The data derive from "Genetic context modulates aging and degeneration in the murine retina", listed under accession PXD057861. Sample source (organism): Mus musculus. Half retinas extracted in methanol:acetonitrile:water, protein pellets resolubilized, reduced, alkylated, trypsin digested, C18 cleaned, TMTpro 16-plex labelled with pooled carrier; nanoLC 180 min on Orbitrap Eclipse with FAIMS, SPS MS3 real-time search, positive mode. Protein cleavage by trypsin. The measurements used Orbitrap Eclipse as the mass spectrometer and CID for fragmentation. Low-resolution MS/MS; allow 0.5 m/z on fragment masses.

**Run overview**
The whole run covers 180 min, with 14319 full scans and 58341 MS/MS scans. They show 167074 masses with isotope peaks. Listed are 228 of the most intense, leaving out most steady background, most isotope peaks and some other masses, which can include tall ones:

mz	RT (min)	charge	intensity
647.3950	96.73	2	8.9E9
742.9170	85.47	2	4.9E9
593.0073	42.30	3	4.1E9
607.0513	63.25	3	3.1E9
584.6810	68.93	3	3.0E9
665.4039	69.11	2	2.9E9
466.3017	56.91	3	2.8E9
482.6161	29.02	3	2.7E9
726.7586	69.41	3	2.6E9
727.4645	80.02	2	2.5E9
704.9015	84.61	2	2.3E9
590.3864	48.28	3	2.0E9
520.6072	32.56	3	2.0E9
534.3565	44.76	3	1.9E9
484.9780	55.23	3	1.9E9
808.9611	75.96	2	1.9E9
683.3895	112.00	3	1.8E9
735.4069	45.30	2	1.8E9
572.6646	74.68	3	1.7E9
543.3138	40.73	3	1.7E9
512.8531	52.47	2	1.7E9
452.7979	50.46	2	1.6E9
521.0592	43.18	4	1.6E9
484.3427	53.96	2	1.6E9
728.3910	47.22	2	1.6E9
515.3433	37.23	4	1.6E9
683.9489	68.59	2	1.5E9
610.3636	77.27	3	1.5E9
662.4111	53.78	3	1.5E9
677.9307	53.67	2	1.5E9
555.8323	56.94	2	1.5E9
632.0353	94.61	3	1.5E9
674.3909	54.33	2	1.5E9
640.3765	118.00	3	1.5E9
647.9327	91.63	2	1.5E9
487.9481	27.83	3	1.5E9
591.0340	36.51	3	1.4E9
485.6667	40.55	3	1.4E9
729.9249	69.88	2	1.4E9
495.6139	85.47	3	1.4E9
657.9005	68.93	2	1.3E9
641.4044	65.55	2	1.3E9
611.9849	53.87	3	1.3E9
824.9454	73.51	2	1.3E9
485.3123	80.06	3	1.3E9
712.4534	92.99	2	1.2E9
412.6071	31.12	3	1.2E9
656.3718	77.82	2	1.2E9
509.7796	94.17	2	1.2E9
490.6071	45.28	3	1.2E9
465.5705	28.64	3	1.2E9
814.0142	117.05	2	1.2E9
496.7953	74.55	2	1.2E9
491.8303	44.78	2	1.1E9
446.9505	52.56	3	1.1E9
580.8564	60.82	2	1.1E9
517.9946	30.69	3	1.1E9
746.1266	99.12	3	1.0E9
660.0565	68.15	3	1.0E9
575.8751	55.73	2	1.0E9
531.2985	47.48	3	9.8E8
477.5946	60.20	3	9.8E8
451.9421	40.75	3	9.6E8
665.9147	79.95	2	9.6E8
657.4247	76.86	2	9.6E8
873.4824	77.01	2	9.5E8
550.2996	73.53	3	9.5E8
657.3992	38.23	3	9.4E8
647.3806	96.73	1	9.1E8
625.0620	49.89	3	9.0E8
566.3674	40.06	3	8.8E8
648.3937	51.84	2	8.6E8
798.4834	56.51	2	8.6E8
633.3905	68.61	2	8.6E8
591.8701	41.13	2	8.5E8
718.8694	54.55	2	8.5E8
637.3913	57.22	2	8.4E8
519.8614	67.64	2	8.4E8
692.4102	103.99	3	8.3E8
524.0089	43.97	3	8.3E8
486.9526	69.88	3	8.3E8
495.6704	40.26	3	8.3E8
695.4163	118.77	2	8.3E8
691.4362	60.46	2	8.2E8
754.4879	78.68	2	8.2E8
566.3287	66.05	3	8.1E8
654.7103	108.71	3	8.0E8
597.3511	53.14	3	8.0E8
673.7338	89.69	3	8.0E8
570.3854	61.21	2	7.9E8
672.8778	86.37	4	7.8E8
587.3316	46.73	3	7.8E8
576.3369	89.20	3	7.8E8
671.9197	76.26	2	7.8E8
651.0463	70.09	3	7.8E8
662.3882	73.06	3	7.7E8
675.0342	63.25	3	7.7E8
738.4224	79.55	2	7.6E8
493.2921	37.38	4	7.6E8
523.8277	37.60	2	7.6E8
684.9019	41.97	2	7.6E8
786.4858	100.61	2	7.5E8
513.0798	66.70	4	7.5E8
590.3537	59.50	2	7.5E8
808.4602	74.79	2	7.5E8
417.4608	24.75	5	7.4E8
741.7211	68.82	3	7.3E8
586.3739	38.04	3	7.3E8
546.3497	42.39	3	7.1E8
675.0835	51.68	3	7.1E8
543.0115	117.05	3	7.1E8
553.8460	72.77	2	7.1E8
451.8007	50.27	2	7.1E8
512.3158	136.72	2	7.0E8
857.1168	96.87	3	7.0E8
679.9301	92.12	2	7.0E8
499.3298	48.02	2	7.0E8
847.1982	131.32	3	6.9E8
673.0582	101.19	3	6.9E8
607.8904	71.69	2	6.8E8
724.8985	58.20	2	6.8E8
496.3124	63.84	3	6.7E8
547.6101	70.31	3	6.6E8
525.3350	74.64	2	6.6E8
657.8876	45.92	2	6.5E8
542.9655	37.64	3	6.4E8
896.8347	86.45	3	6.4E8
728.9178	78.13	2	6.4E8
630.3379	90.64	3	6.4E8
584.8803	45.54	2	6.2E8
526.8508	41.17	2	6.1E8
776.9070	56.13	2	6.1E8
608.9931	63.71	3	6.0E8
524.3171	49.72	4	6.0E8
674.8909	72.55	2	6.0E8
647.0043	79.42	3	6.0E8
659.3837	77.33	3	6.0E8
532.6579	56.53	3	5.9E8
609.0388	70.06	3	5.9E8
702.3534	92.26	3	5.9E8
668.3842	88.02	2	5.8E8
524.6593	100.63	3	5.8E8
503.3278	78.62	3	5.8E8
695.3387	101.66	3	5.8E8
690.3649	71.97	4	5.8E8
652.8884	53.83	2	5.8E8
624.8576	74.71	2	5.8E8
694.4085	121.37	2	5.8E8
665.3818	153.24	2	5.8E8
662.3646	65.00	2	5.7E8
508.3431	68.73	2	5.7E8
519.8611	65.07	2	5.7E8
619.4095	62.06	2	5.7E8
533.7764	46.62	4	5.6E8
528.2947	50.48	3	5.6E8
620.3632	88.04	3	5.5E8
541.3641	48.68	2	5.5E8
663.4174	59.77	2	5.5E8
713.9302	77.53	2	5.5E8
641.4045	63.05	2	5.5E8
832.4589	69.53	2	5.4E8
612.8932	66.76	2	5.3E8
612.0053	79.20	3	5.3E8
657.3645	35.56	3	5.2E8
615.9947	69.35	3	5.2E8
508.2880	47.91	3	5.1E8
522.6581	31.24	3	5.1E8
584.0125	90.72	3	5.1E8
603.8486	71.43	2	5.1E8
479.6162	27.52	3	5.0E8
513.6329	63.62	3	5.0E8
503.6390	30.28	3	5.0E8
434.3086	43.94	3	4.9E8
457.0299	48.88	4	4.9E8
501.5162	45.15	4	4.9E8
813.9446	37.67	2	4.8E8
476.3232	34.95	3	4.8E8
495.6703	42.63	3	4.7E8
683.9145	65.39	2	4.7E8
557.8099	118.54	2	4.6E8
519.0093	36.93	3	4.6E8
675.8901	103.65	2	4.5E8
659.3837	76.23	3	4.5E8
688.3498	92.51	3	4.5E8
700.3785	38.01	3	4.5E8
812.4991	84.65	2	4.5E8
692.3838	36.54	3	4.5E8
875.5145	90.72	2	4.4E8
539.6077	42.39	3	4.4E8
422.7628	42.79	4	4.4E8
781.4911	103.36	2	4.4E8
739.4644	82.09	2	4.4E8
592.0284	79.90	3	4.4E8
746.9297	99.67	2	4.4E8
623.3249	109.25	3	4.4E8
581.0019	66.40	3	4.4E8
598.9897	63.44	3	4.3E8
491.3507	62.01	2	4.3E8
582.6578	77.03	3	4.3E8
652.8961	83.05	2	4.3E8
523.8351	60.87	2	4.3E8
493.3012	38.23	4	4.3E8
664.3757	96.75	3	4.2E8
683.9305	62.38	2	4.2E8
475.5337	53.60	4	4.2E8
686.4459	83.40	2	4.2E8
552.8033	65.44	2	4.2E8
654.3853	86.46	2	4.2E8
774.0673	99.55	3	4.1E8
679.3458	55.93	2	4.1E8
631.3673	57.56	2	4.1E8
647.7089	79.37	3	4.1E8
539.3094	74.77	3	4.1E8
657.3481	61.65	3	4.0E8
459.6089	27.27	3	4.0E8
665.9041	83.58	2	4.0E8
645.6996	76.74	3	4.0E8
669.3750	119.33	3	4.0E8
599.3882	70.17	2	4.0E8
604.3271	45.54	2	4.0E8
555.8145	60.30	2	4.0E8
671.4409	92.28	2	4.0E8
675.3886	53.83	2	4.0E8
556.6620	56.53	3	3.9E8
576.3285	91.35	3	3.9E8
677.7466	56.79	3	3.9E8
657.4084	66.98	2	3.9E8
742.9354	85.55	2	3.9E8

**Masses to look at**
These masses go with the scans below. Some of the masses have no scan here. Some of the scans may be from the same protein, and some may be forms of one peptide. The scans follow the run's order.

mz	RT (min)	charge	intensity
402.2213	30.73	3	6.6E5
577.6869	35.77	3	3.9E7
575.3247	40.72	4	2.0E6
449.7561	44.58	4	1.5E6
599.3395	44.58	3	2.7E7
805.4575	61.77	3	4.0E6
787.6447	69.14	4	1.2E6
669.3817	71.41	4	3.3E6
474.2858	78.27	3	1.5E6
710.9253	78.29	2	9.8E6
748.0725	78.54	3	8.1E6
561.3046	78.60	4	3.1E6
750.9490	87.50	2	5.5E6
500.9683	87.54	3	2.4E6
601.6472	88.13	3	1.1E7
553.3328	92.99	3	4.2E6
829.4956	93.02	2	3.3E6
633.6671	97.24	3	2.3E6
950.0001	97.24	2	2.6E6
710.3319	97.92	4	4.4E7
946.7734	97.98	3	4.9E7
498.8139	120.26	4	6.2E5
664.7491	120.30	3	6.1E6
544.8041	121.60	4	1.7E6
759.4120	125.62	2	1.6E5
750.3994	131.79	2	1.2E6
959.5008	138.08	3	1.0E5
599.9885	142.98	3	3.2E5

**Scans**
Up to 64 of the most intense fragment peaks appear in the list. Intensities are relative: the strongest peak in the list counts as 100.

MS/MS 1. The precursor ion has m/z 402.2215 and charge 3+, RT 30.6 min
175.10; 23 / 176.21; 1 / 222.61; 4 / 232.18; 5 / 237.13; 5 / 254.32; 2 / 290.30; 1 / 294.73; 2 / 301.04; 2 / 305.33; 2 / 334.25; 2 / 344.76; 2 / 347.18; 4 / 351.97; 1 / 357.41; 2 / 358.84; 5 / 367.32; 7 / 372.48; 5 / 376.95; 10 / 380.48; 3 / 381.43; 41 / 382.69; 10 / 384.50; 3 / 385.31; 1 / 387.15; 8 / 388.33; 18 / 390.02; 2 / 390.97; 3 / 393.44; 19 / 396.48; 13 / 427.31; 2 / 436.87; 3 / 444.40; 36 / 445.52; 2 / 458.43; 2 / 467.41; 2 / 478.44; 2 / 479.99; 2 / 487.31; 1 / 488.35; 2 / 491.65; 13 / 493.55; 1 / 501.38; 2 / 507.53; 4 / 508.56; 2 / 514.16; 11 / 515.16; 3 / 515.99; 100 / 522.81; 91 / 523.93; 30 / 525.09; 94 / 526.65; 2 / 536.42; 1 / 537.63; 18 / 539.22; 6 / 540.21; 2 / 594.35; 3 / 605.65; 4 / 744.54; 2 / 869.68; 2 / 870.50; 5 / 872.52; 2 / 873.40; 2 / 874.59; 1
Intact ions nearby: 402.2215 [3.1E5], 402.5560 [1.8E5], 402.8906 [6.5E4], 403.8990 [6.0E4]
ID: [TMTpro]-WNRPGDR
Match probability: 98%
Protein: Upstream-binding protein 1 (Ubp1, Q811S7) (or a close relative)
Explained peaks: y1 at 175.10 | b3(2+) at 381.43 | parent-18(3+) at 396.48 | y4 at 444.40 | y4 isotope at 445.52 | b1 at 491.65 | b6(2+) at 515.99 | b2 at 605.65

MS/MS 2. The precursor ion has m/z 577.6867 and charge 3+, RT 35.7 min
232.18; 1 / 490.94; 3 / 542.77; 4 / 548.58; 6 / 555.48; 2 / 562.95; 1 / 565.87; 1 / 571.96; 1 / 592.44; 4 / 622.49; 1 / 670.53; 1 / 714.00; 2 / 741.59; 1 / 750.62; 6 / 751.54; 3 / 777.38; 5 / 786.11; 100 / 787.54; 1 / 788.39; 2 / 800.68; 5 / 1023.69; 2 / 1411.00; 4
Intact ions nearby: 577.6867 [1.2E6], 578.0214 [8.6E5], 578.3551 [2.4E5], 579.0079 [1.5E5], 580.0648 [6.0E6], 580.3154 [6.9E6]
ID: [TMTpro]-STEEK[TMTpro]PK[TMTpro]
Match probability: 85%
Protein: Brain acid soluble protein 1 (Basp1, Q91XV3)
Explained peaks: y3(2+) at 490.94 | y2 at 548.58 | b5(2+) at 592.44 | b3 at 622.49

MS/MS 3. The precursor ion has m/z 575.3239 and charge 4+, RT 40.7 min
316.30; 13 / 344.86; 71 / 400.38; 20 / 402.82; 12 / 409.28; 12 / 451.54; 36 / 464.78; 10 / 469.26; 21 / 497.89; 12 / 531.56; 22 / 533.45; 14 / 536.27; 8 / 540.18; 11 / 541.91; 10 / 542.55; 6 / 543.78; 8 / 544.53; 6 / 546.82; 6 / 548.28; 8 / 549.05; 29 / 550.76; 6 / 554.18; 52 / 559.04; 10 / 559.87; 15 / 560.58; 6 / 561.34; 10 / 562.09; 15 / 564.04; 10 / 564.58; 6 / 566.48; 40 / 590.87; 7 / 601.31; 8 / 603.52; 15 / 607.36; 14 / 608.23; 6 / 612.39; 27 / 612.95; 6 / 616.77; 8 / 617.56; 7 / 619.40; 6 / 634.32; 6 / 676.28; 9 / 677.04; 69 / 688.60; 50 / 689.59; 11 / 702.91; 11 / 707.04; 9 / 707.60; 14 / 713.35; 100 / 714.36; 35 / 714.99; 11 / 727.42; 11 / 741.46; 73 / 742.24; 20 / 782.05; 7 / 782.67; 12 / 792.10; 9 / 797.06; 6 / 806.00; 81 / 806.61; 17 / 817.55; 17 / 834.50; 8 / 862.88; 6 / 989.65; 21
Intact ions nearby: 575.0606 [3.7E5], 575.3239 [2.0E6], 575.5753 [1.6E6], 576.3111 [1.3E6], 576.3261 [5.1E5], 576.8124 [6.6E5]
ID: [TMTpro]-K[TMTpro]AEGAGTEEEGT[Dehydrated]PK[TMTpro]
Match probability: 90%
Protein: Brain acid soluble protein 1 (Basp1, Q91XV3)
Explained peaks: y4(2+) at 344.86 | y1 at 451.54 | b4(2+) at 497.89 | y2-17 at 531.56 | b5(2+) at 533.45 | b6(2+) at 562.09 | b7-18(2+) at 603.52 | b7(2+) at 612.39 | b8(2+) at 677.04 | y4 at 688.60 | y4 isotope at 689.59 | b9(2+) at 741.46 | b10-18(2+) at 797.06 | b10(2+) at 806.00 | y5 at 817.55 | b11(2+) at 834.50

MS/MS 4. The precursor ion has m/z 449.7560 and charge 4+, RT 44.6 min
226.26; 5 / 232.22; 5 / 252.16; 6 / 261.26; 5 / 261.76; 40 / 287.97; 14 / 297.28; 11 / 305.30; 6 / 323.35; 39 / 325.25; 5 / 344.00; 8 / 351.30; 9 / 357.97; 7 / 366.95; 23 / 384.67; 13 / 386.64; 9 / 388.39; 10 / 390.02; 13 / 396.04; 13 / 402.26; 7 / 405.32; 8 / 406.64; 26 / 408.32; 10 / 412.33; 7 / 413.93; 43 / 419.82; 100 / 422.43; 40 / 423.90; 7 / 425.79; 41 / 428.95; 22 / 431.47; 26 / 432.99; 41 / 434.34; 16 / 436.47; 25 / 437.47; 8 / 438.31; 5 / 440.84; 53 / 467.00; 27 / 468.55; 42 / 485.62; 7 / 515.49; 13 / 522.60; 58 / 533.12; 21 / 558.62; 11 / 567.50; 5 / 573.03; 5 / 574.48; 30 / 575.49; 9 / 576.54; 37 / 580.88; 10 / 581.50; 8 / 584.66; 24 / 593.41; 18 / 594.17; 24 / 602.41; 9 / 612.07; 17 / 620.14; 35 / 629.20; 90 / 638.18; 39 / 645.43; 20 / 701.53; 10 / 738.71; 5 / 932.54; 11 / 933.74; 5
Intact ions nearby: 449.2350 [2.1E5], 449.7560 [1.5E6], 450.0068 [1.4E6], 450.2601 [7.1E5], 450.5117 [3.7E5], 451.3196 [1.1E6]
ID: [TMTpro]-TPAASEAPSSAAK[TMTpro]
Match probability: 99%
Protein: Brain acid soluble protein 1 (Basp1, Q91XV3)
Explained peaks: y1(2+) at 226.26 | y5(2+) at 384.67 | b6-18(2+) at 422.43 | y6-18(2+) at 423.90 | b6(2+) at 431.47 | y6(2+) at 432.99 | y1-17 at 434.34 | b7(2+) at 467.00 | y7(2+) at 468.55 | b8(2+) at 515.49 | y2 at 522.60 | y8(2+) at 533.12 | y9-18(2+) at 567.50 | b3 at 574.48 | b3 isotope at 575.49 | y9(2+) at 576.54 | y3 or b10-18(2+) at 593.41 | b10(2+) at 602.41 | y10(2+) at 612.07 | b11-18(2+) at 629.20 | b11(2+) at 638.18 | b4 at 645.43 | b7 at 932.54 | b7 isotope at 933.74

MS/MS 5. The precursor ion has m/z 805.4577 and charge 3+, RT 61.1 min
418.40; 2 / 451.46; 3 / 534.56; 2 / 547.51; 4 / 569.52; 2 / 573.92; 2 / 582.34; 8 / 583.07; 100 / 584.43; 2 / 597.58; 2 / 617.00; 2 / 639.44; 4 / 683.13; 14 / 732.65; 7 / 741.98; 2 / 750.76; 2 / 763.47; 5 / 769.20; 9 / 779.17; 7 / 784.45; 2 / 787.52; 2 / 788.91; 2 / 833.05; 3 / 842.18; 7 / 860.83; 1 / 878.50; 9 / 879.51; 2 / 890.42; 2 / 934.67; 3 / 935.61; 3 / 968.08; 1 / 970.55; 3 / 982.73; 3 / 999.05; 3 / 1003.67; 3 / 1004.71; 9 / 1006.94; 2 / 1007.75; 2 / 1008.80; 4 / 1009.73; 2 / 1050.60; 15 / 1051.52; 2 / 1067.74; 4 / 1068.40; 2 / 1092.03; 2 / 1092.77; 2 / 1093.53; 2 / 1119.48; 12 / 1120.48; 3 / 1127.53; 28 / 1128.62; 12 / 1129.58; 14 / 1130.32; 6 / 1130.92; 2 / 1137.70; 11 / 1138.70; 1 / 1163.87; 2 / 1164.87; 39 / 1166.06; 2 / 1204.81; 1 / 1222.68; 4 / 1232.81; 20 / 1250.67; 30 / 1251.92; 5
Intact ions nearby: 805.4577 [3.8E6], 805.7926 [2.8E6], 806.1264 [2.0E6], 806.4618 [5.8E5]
ID: [TMTpro]-LESEDGDSIPPSK[TMTpro]K[TMTpro]
Match probability: 99%
Protein: Phosducin (Pdc, Q9QW08)
Explained peaks: b1 at 418.40 | y1 at 451.46 | b2 at 547.51 | y5(2+) at 583.07 | y6(2+) at 639.44 | y7(2+) at 683.13 | b4 at 763.47 | y9(2+) at 769.20 | b5 at 878.50 | b5 isotope at 879.51 | y12(2+) at 934.67 | b6 at 935.61 | b13(2+) at 982.73 | y13(2+) at 999.05 | b7 at 1050.60 | b7 isotope at 1051.52 | y4 at 1067.74 | b8-18 at 1119.48 | b8-18 isotope at 1120.48 | b8 at 1137.70 | b8 isotope at 1138.70 | y5 at 1164.87 | y5 isotope at 1166.06 | b9 at 1250.67

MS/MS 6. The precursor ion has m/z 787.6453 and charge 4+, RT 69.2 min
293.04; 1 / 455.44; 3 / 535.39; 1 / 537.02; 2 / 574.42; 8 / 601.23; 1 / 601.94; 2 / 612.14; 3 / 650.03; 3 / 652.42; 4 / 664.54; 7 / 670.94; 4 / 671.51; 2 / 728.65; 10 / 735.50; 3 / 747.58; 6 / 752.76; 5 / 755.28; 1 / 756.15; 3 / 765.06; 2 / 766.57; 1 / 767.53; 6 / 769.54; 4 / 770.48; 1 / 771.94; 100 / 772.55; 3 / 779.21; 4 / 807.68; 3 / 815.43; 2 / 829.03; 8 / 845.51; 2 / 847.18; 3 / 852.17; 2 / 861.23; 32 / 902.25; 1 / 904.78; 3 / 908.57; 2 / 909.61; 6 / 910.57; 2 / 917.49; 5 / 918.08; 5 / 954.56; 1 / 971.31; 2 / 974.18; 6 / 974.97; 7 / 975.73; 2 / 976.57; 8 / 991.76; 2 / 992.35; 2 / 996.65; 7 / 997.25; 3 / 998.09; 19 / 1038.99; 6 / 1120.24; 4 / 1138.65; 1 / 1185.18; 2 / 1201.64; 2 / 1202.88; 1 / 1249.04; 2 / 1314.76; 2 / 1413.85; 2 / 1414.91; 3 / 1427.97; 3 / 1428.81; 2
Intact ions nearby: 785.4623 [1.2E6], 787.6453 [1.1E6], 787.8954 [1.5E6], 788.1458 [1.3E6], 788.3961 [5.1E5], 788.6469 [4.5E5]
ID: [TMTpro]-M[Oxidation]SIQEYELIHQDK[TMTpro]EDESC[Carbamidomethyl]LR
Match probability: 99%
Protein: Phosducin (Pdc, Q9QW08)
Explained peaks: y11(3+) at 574.42 | b3 at 652.42 | y5 at 664.54 | y8(2+) at 670.94 | y9(2+) at 728.65 | b15(3+) at 829.03 | b11(2+) at 847.18 | y11(2+) at 861.23 | b12(2+) at 904.78 | b5 at 909.61 | b5 isotope at 910.57 | y12(2+) at 917.49 | y13(2+) at 974.18 | y15(2+) at 1120.24 | b7 at 1201.64 | b9 at 1427.97 | b9 isotope at 1428.81

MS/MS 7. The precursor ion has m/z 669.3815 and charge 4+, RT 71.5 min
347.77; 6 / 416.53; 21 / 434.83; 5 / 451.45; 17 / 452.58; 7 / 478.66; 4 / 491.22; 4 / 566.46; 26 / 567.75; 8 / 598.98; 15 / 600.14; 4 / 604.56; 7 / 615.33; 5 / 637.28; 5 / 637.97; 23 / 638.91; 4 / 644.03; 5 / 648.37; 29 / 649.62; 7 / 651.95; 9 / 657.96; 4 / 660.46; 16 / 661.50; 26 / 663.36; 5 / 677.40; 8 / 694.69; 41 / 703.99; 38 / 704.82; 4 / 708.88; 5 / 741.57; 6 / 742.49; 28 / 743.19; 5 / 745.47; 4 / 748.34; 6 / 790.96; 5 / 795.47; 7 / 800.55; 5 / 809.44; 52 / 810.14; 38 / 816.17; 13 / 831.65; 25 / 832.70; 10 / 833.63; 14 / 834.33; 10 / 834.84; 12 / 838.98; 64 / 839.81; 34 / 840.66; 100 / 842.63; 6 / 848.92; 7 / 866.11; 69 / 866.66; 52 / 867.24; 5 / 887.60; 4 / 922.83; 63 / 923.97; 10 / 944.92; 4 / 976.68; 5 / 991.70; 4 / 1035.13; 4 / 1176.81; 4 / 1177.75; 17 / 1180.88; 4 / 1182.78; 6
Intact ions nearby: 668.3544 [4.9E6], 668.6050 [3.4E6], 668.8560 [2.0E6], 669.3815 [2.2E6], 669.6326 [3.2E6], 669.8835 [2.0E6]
ID: [TMTpro]-K[TMTpro]MSIQEYELIHQDK[TMTpro]
Match probability: 99%
Protein: Phosducin (Pdc, Q9QW08)
Explained peaks: y4(2+) at 416.53 | y1 at 451.45 | y2 at 566.46 | b5(2+) at 598.98 | b11(3+) at 661.50 | y3-17 at 677.40 | y3 at 694.69 | b12(3+) at 703.99 | b13(3+) at 742.49 | b8(2+) at 809.44 | y4 at 831.65 | y4 isotope at 832.70 | a2 at 840.66 | b9(2+) at 866.11 | b10(2+) at 922.83

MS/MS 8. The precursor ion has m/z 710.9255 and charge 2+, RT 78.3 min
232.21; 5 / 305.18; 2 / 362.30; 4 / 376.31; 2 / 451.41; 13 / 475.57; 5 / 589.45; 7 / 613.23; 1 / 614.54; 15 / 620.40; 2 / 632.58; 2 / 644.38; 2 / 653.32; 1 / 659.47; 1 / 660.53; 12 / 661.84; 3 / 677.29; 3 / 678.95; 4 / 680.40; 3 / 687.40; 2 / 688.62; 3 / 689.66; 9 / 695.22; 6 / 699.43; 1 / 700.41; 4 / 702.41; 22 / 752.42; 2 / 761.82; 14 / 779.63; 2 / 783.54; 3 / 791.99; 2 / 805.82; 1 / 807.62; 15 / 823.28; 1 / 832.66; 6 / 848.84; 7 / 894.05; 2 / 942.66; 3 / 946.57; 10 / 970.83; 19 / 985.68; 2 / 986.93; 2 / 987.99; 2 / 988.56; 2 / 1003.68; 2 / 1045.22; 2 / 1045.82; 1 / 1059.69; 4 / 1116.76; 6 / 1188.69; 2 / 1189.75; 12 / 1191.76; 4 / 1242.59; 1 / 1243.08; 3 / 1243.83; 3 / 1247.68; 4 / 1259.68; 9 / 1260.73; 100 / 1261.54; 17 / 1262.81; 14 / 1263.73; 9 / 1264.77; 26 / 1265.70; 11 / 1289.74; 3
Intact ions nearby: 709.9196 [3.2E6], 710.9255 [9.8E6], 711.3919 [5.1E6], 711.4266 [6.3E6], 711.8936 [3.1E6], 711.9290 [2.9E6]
ID: [TMTpro]-GLNAFYK[TMTpro]
Match probability: 99%
Protein: Solute carrier family 25 member 3 (Slc25a3, Q8VEM8)
Explained peaks: b1 at 362.30 | y1 at 451.41 | b2 at 475.57 | b3 at 589.45 | y2 at 614.54 | a4 at 632.58 | b4 at 660.53 | y3 at 761.82 | a5 at 779.63 | b5 at 807.62 | y4 at 832.66 | a6 at 942.66 | y5 at 946.57 | b6 at 970.83 | y6 at 1059.69

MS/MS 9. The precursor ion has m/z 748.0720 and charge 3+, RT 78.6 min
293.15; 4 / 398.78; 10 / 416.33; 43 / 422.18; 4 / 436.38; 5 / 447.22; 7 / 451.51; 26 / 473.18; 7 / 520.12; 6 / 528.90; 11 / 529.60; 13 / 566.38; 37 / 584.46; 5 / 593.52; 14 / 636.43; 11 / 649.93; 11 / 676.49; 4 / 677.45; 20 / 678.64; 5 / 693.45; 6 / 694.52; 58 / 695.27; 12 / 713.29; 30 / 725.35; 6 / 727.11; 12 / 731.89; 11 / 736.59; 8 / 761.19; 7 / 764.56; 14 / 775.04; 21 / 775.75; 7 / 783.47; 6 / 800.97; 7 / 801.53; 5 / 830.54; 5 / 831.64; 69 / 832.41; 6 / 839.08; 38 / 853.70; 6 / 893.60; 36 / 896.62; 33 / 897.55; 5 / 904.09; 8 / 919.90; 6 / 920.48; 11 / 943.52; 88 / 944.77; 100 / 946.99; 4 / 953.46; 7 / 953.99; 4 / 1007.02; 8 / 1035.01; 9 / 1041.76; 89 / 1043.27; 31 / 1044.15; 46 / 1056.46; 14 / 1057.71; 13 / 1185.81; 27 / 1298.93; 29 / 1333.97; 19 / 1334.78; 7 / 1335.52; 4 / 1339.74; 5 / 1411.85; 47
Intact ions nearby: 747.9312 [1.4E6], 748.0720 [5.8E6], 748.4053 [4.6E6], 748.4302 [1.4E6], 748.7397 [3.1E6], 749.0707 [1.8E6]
Compared with scan 7, this peptide measures about 432.30 Da lighter. Shared peaks include scan 7's y1, y2, y3, y4 and y4(2+). Shifted by that mass, divided by the ion's charge: that scan's b8(2+) to 593.52 (b7(2+) here), b9(2+) to 649.93 (b8(2+) here).
ID: [TMTpro]-MSIQEYELIHQDK[TMTpro]
Match probability: 99%
Protein: Phosducin (Pdc, Q9QW08)
Explained peaks: y4(2+) at 416.33 | b1 at 436.38 | y1 at 451.51 | y5(2+) at 473.18 | b6-18(2+) at 520.12 | b6(2+) at 528.90 | y6(2+) at 529.60 | y2 at 566.38 | b7-18(2+) at 584.46 | b7(2+) at 593.52 | b3 at 636.43 | b8(2+) at 649.93 | y3-18 at 676.49 | y3-17 at 677.45 | y3-17 isotope at 678.64 | y3 at 694.52 | a4 at 736.59 | b4 at 764.56 | b10(2+) at 775.04 | y4 at 831.64 | b11(2+) at 839.08 | b5 at 893.60 | b12(2+) at 896.62 | y12(2+) at 904.09 | y5 at 944.77 | b6 at 1056.46 | y6 at 1057.71 | b7 at 1185.81 | b8 at 1298.93 | b9 at 1411.85

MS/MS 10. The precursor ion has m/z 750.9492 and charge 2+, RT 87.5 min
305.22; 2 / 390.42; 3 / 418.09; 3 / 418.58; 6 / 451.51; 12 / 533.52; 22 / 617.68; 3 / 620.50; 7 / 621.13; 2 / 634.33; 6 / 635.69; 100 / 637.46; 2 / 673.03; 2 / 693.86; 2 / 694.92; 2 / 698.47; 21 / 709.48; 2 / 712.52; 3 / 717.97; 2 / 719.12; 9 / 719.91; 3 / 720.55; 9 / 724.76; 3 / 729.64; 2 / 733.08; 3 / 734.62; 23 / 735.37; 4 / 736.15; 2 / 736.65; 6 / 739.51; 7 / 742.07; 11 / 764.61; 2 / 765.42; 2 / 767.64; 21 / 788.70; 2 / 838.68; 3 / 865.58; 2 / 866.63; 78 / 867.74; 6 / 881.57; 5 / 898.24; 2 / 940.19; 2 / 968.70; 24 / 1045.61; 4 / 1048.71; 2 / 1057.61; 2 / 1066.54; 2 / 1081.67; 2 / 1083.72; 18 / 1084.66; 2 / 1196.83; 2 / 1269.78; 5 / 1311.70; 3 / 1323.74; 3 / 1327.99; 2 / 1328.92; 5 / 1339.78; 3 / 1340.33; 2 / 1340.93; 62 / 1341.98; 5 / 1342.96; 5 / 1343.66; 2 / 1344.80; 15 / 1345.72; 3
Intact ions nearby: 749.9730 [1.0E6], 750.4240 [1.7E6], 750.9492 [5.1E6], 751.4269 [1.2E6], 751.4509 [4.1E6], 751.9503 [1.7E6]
ID: [TMTpro]-IDSFVPSK[TMTpro]
Match probability: 99%
Protein: Dihydrolipoyllysine-residue acetyltransferase component of pyruvate dehydrogenase complex, mitochondrial (Dlat, Q8BMF4)
Explained peaks: a1 at 390.42 | b1 at 418.58 | y1 at 451.51 | b2 at 533.52 | b3 at 620.50 | y3 at 635.69 | y4 at 734.62 | a4 at 739.51 | parent-18(2+) at 742.07 | b4 at 767.64 | a5 at 838.68 | b5 at 866.63 | b5 isotope at 867.74 | y5 at 881.57 | y6 at 968.70 | y7 at 1083.72 | y7 isotope at 1084.66

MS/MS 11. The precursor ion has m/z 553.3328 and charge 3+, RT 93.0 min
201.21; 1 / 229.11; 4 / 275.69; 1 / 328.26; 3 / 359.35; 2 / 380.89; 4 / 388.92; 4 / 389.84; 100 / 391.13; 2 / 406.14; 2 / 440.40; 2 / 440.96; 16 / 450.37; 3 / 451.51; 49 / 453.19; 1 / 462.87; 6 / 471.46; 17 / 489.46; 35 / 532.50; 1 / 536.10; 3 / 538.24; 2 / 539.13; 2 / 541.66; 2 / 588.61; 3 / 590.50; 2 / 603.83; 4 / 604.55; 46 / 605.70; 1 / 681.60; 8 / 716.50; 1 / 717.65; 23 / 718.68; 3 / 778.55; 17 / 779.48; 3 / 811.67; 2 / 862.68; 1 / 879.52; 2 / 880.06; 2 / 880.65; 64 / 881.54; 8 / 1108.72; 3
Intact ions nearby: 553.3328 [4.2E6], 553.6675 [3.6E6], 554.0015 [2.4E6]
ID: [TMTpro]-LAVEYPMVK[TMTpro]
Match probability: 99%
Protein: Phosducin (Pdc, Q9QW08)
Explained peaks: y4-18(2+) at 380.89 | y4(2+) at 389.84 | b5(2+) at 440.96 | y1 at 451.51 | b2-18 or y5(2+) at 471.46 | b2 or b6(2+) at 489.46 | y6(2+) at 536.10 | b3 at 588.61 | b8(2+) at 604.55 | y3 at 681.60 | b4 at 717.65 | b4 isotope at 718.68 | y4 at 778.55 | y4 isotope at 779.48 | b5 at 880.65 | b5 isotope at 881.54 | b7 at 1108.72

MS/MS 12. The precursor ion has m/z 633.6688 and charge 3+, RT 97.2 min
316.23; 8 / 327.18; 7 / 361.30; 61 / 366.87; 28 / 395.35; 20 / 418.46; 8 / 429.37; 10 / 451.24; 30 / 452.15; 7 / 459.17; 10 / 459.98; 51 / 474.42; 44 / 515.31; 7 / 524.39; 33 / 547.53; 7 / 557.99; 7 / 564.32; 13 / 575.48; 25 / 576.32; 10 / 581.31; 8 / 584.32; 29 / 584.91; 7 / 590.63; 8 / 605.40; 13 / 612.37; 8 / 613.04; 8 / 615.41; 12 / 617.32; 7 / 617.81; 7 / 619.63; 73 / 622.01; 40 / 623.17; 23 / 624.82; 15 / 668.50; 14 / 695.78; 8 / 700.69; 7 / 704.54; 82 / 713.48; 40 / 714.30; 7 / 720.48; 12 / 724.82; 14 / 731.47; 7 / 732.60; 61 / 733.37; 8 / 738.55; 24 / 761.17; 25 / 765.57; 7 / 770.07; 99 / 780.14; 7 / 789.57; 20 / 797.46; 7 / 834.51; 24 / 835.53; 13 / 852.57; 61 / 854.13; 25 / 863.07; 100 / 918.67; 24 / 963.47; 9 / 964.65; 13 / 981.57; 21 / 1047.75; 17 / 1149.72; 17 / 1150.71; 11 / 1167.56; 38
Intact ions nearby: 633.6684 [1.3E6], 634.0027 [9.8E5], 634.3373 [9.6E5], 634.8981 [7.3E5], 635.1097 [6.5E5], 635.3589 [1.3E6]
ID: [TMTpro]-SNILGEENTYLWR
Match probability: 99%
Protein: Solute carrier family 25 member 3 (Slc25a3, Q8VEM8)
Explained peaks: y2 at 361.30 | b4(2+) at 366.87 | b6(2+) at 459.98 | y3 at 474.42 | b7-18(2+) at 515.31 | b7(2+) at 524.39 | y9-18(2+) at 575.48 | b8(2+) at 581.31 | y9(2+) at 584.32 | b3 at 619.63 | b10-18(2+) or a4 at 704.54 | b10(2+) at 713.48 | y5-18 at 720.48 | b4 at 732.60 | y5 at 738.55 | b11-18(2+) at 761.17 | b11(2+) at 770.07 | b5 at 789.57 | y6-18 at 834.51 | y6-18 isotope at 835.53 | y6 at 852.57 | b12-18(2+) at 854.13 | b12(2+) at 863.07 | b6 at 918.67 | y7 at 981.57 | b7 at 1047.75 | y9 at 1167.56

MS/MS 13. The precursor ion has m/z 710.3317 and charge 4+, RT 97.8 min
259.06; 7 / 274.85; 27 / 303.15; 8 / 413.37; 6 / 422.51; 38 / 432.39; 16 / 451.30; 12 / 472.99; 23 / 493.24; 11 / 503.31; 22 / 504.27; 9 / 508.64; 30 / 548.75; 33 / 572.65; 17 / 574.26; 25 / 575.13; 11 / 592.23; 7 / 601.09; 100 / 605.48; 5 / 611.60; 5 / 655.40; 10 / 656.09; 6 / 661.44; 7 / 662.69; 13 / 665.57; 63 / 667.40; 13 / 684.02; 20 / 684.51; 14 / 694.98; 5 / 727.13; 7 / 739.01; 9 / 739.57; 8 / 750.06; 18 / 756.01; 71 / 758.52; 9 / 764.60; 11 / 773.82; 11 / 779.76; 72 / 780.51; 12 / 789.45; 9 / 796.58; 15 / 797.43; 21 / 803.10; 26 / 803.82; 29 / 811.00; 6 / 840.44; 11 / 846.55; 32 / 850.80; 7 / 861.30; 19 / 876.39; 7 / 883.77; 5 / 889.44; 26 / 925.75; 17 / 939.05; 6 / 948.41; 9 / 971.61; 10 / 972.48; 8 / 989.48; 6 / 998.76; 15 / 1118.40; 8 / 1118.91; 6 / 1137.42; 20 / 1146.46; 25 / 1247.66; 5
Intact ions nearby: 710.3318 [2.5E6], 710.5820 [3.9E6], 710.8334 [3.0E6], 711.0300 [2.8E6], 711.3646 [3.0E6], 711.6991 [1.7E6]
ID: [Acetyl]-MEEAASQSLEEDFEGQATHTGPK[TMTpro]
Match probability: 99%
Protein: Phosducin (Pdc, Q9QW08)
Explained peaks: y2(2+) at 274.85 | b2 at 303.15 | y5(2+) at 422.51 | b3 at 432.39 | y1 at 451.30 | y6(2+) at 472.99 | y11(3+) at 493.24 | b4 at 503.31 | b4 isotope at 504.27 | y7(2+) at 508.64 | y2 at 548.75 | y8(2+) at 572.65 | b5 at 574.26 | b5 isotope at 575.13 | y9(2+) at 601.09 | y3 at 605.48 | y15(3+) at 655.40 | b6 at 661.44 | y10(2+) at 665.57 | y17(3+) at 727.13 | y11(2+) at 739.01 | y19(3+) at 779.76 | b7 at 789.45 | y12(2+) at 796.58 | b14-18(2+) at 811.00 | y21(3+) at 846.55 | y13(2+) at 861.30 | b8 at 876.39 | y22(3+) at 889.44 | y14(2+) at 925.75 | b17-18(2+) at 939.05 | b9-18 at 971.61 | b9 at 989.48 | b18(2+) or y7-17 at 998.76 | b21(2+) at 1146.46 | b11 at 1247.66

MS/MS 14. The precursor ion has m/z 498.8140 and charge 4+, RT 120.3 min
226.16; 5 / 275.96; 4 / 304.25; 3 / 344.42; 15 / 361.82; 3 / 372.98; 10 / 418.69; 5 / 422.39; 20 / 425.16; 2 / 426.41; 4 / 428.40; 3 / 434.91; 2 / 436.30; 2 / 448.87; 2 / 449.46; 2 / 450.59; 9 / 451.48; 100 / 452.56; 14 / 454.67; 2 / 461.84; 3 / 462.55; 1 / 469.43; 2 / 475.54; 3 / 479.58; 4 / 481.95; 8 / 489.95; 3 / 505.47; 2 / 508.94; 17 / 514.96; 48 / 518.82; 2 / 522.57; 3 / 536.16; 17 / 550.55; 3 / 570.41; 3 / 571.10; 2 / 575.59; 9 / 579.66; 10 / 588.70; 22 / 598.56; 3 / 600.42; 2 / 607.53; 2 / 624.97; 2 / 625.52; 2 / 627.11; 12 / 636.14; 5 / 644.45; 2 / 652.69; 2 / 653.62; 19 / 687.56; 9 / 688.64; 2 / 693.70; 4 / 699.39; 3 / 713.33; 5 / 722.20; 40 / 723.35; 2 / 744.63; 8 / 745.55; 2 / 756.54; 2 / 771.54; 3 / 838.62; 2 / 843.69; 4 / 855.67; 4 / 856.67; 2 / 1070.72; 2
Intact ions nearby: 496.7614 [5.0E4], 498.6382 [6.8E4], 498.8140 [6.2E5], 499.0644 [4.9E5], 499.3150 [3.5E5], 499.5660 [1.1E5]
ID: [TMTpro]-LGLVGVNLSLDGVK[TMTpro]
Match probability: 99%
Protein: ATP-citrate synthase (Acly, Q91V92)
Explained peaks: y2(2+) at 275.96 | b4(2+) at 344.42 | y4(2+) at 361.82 | b5(2+) at 372.98 | b6(2+) at 422.39 | y1 at 451.48 | y1 isotope at 452.56 | b2 at 475.54 | b7(2+) at 479.58 | b8(2+) at 536.16 | y2 at 550.55 | y8(2+) at 575.59 | b9(2+) at 579.66 | b3 at 588.70 | y3 at 607.53 | y9(2+) at 624.97 | b10-18(2+) at 627.11 | b10(2+) at 636.14 | y10-18(2+) at 644.45 | y10(2+) at 653.62 | b4 at 687.56 | b4 isotope at 688.64 | b11(2+) at 693.70 | b12(2+) at 722.20 | b5 at 744.63 | b5 isotope at 745.55 | b13(2+) at 771.54 | b6 at 843.69

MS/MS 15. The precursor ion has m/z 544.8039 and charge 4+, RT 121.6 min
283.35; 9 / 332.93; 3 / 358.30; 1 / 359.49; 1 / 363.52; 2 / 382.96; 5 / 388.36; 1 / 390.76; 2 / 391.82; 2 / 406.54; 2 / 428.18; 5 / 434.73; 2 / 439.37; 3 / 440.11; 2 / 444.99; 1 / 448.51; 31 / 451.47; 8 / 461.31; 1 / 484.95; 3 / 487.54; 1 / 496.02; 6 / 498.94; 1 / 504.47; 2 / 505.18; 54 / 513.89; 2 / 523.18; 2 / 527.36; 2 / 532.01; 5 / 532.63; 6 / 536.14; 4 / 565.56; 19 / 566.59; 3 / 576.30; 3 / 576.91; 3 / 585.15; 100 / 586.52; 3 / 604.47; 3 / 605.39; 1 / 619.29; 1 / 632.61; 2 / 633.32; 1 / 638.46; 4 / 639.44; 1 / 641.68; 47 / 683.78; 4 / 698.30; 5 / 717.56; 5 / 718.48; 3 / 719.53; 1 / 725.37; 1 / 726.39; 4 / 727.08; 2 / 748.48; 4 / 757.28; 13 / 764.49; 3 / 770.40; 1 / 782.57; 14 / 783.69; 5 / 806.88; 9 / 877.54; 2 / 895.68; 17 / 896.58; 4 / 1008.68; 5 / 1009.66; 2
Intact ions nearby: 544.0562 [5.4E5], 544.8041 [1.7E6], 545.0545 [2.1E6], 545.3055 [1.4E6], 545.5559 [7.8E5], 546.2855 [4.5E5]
ID: [TMTpro]-AFDSGIIPMEFVNK[TMTpro]
Match probability: 99%
Protein: ATP-citrate synthase (Acly, Q91V92)
Explained peaks: y2(2+) at 283.35 | y3(2+) at 332.93 | y4(2+) at 406.54 | b6(2+) at 448.51 | y1 at 451.47 | b7(2+) at 505.18 | y2 at 565.56 | y2 isotope at 566.59 | y7(2+) at 585.15 | b3 at 638.46 | b3 isotope at 639.44 | y8(2+) at 641.68 | b11(2+) at 757.28 | b5-18 at 764.49 | b5 at 782.57 | b5 isotope at 783.69 | b12(2+) at 806.88 | b6 at 895.68 | b6 isotope at 896.58 | b7 at 1008.68 | b7 isotope at 1009.66

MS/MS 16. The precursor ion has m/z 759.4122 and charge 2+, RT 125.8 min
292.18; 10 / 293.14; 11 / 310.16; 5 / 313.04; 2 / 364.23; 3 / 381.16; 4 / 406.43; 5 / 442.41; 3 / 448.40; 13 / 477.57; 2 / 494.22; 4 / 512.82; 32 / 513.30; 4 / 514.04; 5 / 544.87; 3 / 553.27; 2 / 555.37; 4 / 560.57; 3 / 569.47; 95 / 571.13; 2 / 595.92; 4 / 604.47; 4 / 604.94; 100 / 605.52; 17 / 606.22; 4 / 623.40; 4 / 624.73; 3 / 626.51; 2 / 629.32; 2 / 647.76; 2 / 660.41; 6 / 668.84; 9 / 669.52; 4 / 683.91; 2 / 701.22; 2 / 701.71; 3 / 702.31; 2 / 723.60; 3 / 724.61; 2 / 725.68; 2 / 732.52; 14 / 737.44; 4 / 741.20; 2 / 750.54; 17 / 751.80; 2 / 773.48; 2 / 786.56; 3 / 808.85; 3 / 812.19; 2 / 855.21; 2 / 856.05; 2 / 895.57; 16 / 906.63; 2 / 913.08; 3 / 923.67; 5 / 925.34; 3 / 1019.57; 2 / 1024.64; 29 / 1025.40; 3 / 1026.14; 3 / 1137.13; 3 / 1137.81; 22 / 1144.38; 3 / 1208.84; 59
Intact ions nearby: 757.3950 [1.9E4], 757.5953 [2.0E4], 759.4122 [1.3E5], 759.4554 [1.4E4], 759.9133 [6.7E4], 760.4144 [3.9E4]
ID: [TMTpro]-TNVLYELAQY
Match probability: 99%
Protein: NADPH--cytochrome P450 reductase (Por, P37040)
Explained peaks: y2-18 at 292.18 | y2-17 at 293.14 | y2 at 310.16 | y3-17 at 364.23 | y3 at 381.16 | b1 at 406.43 | y4 at 494.22 | y5 at 623.40 | b4 at 732.52 | parent-18(2+) at 750.54 | y6 at 786.56 | b5 at 895.57 | b6 at 1024.64 | b7 at 1137.81 | b8 at 1208.84

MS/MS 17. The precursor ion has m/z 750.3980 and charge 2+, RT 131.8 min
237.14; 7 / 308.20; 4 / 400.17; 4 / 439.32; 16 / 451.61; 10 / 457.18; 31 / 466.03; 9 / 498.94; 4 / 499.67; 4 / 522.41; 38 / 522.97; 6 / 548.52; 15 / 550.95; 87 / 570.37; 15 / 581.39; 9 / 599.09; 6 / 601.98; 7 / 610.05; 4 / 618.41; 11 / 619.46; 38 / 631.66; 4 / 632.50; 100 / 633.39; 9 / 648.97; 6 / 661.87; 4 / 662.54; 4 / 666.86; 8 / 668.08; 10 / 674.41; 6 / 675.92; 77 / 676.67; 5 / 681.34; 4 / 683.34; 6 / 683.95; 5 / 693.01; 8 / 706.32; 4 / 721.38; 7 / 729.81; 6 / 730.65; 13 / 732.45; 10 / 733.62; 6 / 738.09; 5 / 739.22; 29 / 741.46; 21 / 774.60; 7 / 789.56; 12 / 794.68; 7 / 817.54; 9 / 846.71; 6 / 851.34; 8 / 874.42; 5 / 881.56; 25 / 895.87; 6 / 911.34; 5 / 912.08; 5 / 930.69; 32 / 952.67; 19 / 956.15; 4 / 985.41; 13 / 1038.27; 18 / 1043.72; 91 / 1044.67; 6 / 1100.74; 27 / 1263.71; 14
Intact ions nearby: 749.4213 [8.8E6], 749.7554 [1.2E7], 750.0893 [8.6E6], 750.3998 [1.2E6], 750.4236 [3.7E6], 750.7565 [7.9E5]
ID: [TMTpro]-GWAPTLIGYSM
Match probability: 99%
Protein: Solute carrier family 25 member 3 (Slc25a3, Q8VEM8)
Explained peaks: y2 at 237.14 | y3 at 400.17 | y4-18 at 439.32 | y4 at 457.18 | b2 at 548.52 | y5 at 570.37 | b3 at 619.46 | y6 at 683.34 | parent-18(2+) at 741.46 | a5 at 789.56 | b5 at 817.54 | y8 at 881.56 | b6 at 930.69 | y9 at 952.67 | b7 at 1043.72 | b7 isotope at 1044.67 | b8 at 1100.74 | b9 at 1263.71

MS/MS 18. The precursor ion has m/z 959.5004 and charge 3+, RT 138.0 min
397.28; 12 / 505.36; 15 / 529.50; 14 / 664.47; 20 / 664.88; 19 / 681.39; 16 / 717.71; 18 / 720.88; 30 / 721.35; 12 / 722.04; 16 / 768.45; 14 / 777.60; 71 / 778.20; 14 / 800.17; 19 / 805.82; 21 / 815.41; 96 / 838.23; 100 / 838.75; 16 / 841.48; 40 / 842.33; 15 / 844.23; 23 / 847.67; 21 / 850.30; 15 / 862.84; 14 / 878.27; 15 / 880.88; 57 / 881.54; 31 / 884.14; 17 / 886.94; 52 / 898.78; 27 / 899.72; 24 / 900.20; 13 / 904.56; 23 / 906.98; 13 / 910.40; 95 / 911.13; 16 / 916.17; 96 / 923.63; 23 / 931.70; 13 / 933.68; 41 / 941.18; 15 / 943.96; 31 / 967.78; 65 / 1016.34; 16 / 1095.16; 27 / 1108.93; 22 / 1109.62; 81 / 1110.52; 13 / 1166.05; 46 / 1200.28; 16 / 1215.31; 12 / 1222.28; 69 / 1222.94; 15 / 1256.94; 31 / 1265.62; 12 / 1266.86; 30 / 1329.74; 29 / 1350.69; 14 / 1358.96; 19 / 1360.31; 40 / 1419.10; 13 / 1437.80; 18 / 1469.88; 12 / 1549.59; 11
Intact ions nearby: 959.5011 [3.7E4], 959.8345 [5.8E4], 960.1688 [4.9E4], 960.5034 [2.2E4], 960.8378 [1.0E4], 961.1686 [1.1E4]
ID: [TMTpro]-VTPDTDWAHLLQDHPWLLSQSL
Match probability: 99%
Protein: ATP-citrate synthase (Acly, Q91V92)
Explained peaks: b2 at 505.36 | b9(2+) at 664.47 | b10(2+) or y18(3+) at 720.88 | b11-18(2+) at 768.45 | b11(2+) at 777.60 | b18(3+) at 815.41 | b12(2+) at 841.48 | y14(2+) or b19(3+) at 844.23 | b20(3+) at 886.94 | b21(3+) at 916.17 | b6 at 933.68 | b14(2+) at 967.78 | b15(2+) at 1016.34 | b16(2+) at 1108.93 | b17(2+) at 1166.05 | b18(2+) at 1222.28 | b19-18(2+) at 1256.94 | b19(2+) at 1265.62 | b20(2+) at 1329.74

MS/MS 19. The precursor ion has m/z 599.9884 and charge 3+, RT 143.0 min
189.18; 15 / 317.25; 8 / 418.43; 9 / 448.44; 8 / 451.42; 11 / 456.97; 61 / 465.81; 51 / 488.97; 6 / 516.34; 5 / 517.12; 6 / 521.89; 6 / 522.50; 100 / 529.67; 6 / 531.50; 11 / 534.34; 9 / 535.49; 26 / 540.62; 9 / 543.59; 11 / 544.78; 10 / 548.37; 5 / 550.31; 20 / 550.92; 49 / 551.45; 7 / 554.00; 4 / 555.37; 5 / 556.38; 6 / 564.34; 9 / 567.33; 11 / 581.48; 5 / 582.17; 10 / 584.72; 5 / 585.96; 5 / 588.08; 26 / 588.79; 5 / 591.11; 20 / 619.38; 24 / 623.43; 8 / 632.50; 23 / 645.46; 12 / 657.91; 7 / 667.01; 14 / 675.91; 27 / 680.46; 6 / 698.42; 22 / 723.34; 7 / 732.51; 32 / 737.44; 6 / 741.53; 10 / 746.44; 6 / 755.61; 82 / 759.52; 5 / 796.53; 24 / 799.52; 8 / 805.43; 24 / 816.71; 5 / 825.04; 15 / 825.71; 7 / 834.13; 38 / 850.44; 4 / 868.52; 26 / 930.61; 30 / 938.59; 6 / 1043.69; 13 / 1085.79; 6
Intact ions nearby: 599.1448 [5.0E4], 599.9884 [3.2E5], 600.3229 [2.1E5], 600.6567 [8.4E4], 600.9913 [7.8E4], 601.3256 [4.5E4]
Compared with scan 17, this peptide measures about 298.16 Da heavier. The peaks in common include that scan's b2, b3, b6 and b7. Moved by the same mass: that scan's y3 to 698.42 (y6 here), y4 to 755.61 (y7 here), y5 to 868.52 (y8 here).
ID: [TMTpro]-GWAPTLIGYSMQGL
Match probability: 99%
Protein: Solute carrier family 25 member 3 (Slc25a3, Q8VEM8)
Explained peaks: y2 at 189.18 | y3 at 317.25 | y4 at 448.44 | b6(2+) at 465.81 | b7(2+) at 522.50 | b2 at 548.37 | b8(2+) at 550.92 | b3 at 619.38 | b9-18(2+) at 623.43 | b9(2+) at 632.50 | b10-18(2+) at 667.01 | b10(2+) at 675.91 | y6-18 at 680.46 | y6 at 698.42 | b11-18(2+) at 732.51 | y7-18 at 737.44 | b11(2+) at 741.53 | y7 at 755.61 | b12-18(2+) at 796.53 | b5-18 at 799.52 | b12(2+) at 805.43 | b13-18(2+) at 825.04 | b13(2+) at 834.13 | y8-18 at 850.44 | y8 at 868.52 | b6 at 930.61 | b7 at 1043.69

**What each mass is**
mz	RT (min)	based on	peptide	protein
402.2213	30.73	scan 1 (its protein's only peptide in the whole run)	[TMTpro]-WNRPGDR	Ubp1 (or a close relative) (rests on one peptide)
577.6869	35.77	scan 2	[TMTpro]-STEEK[TMTpro]PK[TMTpro]	Basp1
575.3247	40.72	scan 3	[TMTpro]-K[TMTpro]AEGAGTEEEGT[Dehydrated]PK[TMTpro]	Basp1
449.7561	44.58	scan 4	[TMTpro]-TPAASEAPSSAAK[TMTpro]	Basp1
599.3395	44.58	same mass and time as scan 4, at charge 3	[TMTpro]-TPAASEAPSSAAK[TMTpro]	Basp1
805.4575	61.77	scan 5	[TMTpro]-LESEDGDSIPPSK[TMTpro]K[TMTpro]	Pdc
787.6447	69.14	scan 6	[TMTpro]-M[Oxidation]SIQEYELIHQDK[TMTpro]EDESC[Carbamidomethyl]LR	Pdc
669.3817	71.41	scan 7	[TMTpro]-K[TMTpro]MSIQEYELIHQDK[TMTpro]	Pdc
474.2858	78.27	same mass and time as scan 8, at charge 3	[TMTpro]-GLNAFYK[TMTpro]	Slc25a3
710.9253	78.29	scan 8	[TMTpro]-GLNAFYK[TMTpro]	Slc25a3
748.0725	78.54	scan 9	[TMTpro]-MSIQEYELIHQDK[TMTpro]	Pdc
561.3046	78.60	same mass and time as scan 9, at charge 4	[TMTpro]-MSIQEYELIHQDK[TMTpro]	Pdc
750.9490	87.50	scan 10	[TMTpro]-IDSFVPSK[TMTpro]	Dlat
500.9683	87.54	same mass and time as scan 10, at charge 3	[TMTpro]-IDSFVPSK[TMTpro]	Dlat
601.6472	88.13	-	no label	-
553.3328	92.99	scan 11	[TMTpro]-LAVEYPMVK[TMTpro]	Pdc
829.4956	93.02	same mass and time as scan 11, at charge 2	[TMTpro]-LAVEYPMVK[TMTpro]	Pdc
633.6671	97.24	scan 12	[TMTpro]-SNILGEENTYLWR	Slc25a3
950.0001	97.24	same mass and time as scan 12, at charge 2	[TMTpro]-SNILGEENTYLWR	Slc25a3
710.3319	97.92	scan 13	[Acetyl]-MEEAASQSLEEDFEGQATHTGPK[TMTpro]	Pdc
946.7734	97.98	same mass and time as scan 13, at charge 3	[Acetyl]-MEEAASQSLEEDFEGQATHTGPK[TMTpro]	Pdc
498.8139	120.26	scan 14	[TMTpro]-LGLVGVNLSLDGVK[TMTpro]	Acly
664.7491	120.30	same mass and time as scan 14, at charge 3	[TMTpro]-LGLVGVNLSLDGVK[TMTpro]	Acly
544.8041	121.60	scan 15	[TMTpro]-AFDSGIIPMEFVNK[TMTpro]	Acly
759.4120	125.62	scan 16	[TMTpro]-TNVLYELAQY	Por
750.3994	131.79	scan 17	[TMTpro]-GWAPTLIGYSM	Slc25a3
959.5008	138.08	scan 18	[TMTpro]-VTPDTDWAHLLQDHPWLLSQSL	Acly
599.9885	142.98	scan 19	[TMTpro]-GWAPTLIGYSMQGL	Slc25a3

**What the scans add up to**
- Scans 2, 3 and 4: 3 peptides of Brain acid soluble protein 1 (Basp1, Q91XV3). These scans cover residues 25-38, 54-60 and 183-195 of its 226 residues.
- Scans 5, 6, 7, 9, 11 and 13: 6 peptides of Phosducin (Pdc, Q9QW08). These scans cover residues 1-23, 34-47, 69-89 and 156-164 of its 244 residues.
- Scans 8, 12, 17 and 19: 4 peptides of Solute carrier family 25 member 3 (Slc25a3, Q8VEM8). These scans cover residues 117-130, 144-156 and 207-213 of its 357 residues.
- Scans 14, 15 and 18: 3 peptides of ATP-citrate synthase (Acly, Q91V92). These scans cover residues 34-55, 69-82 and 939-952 of its 1091 residues.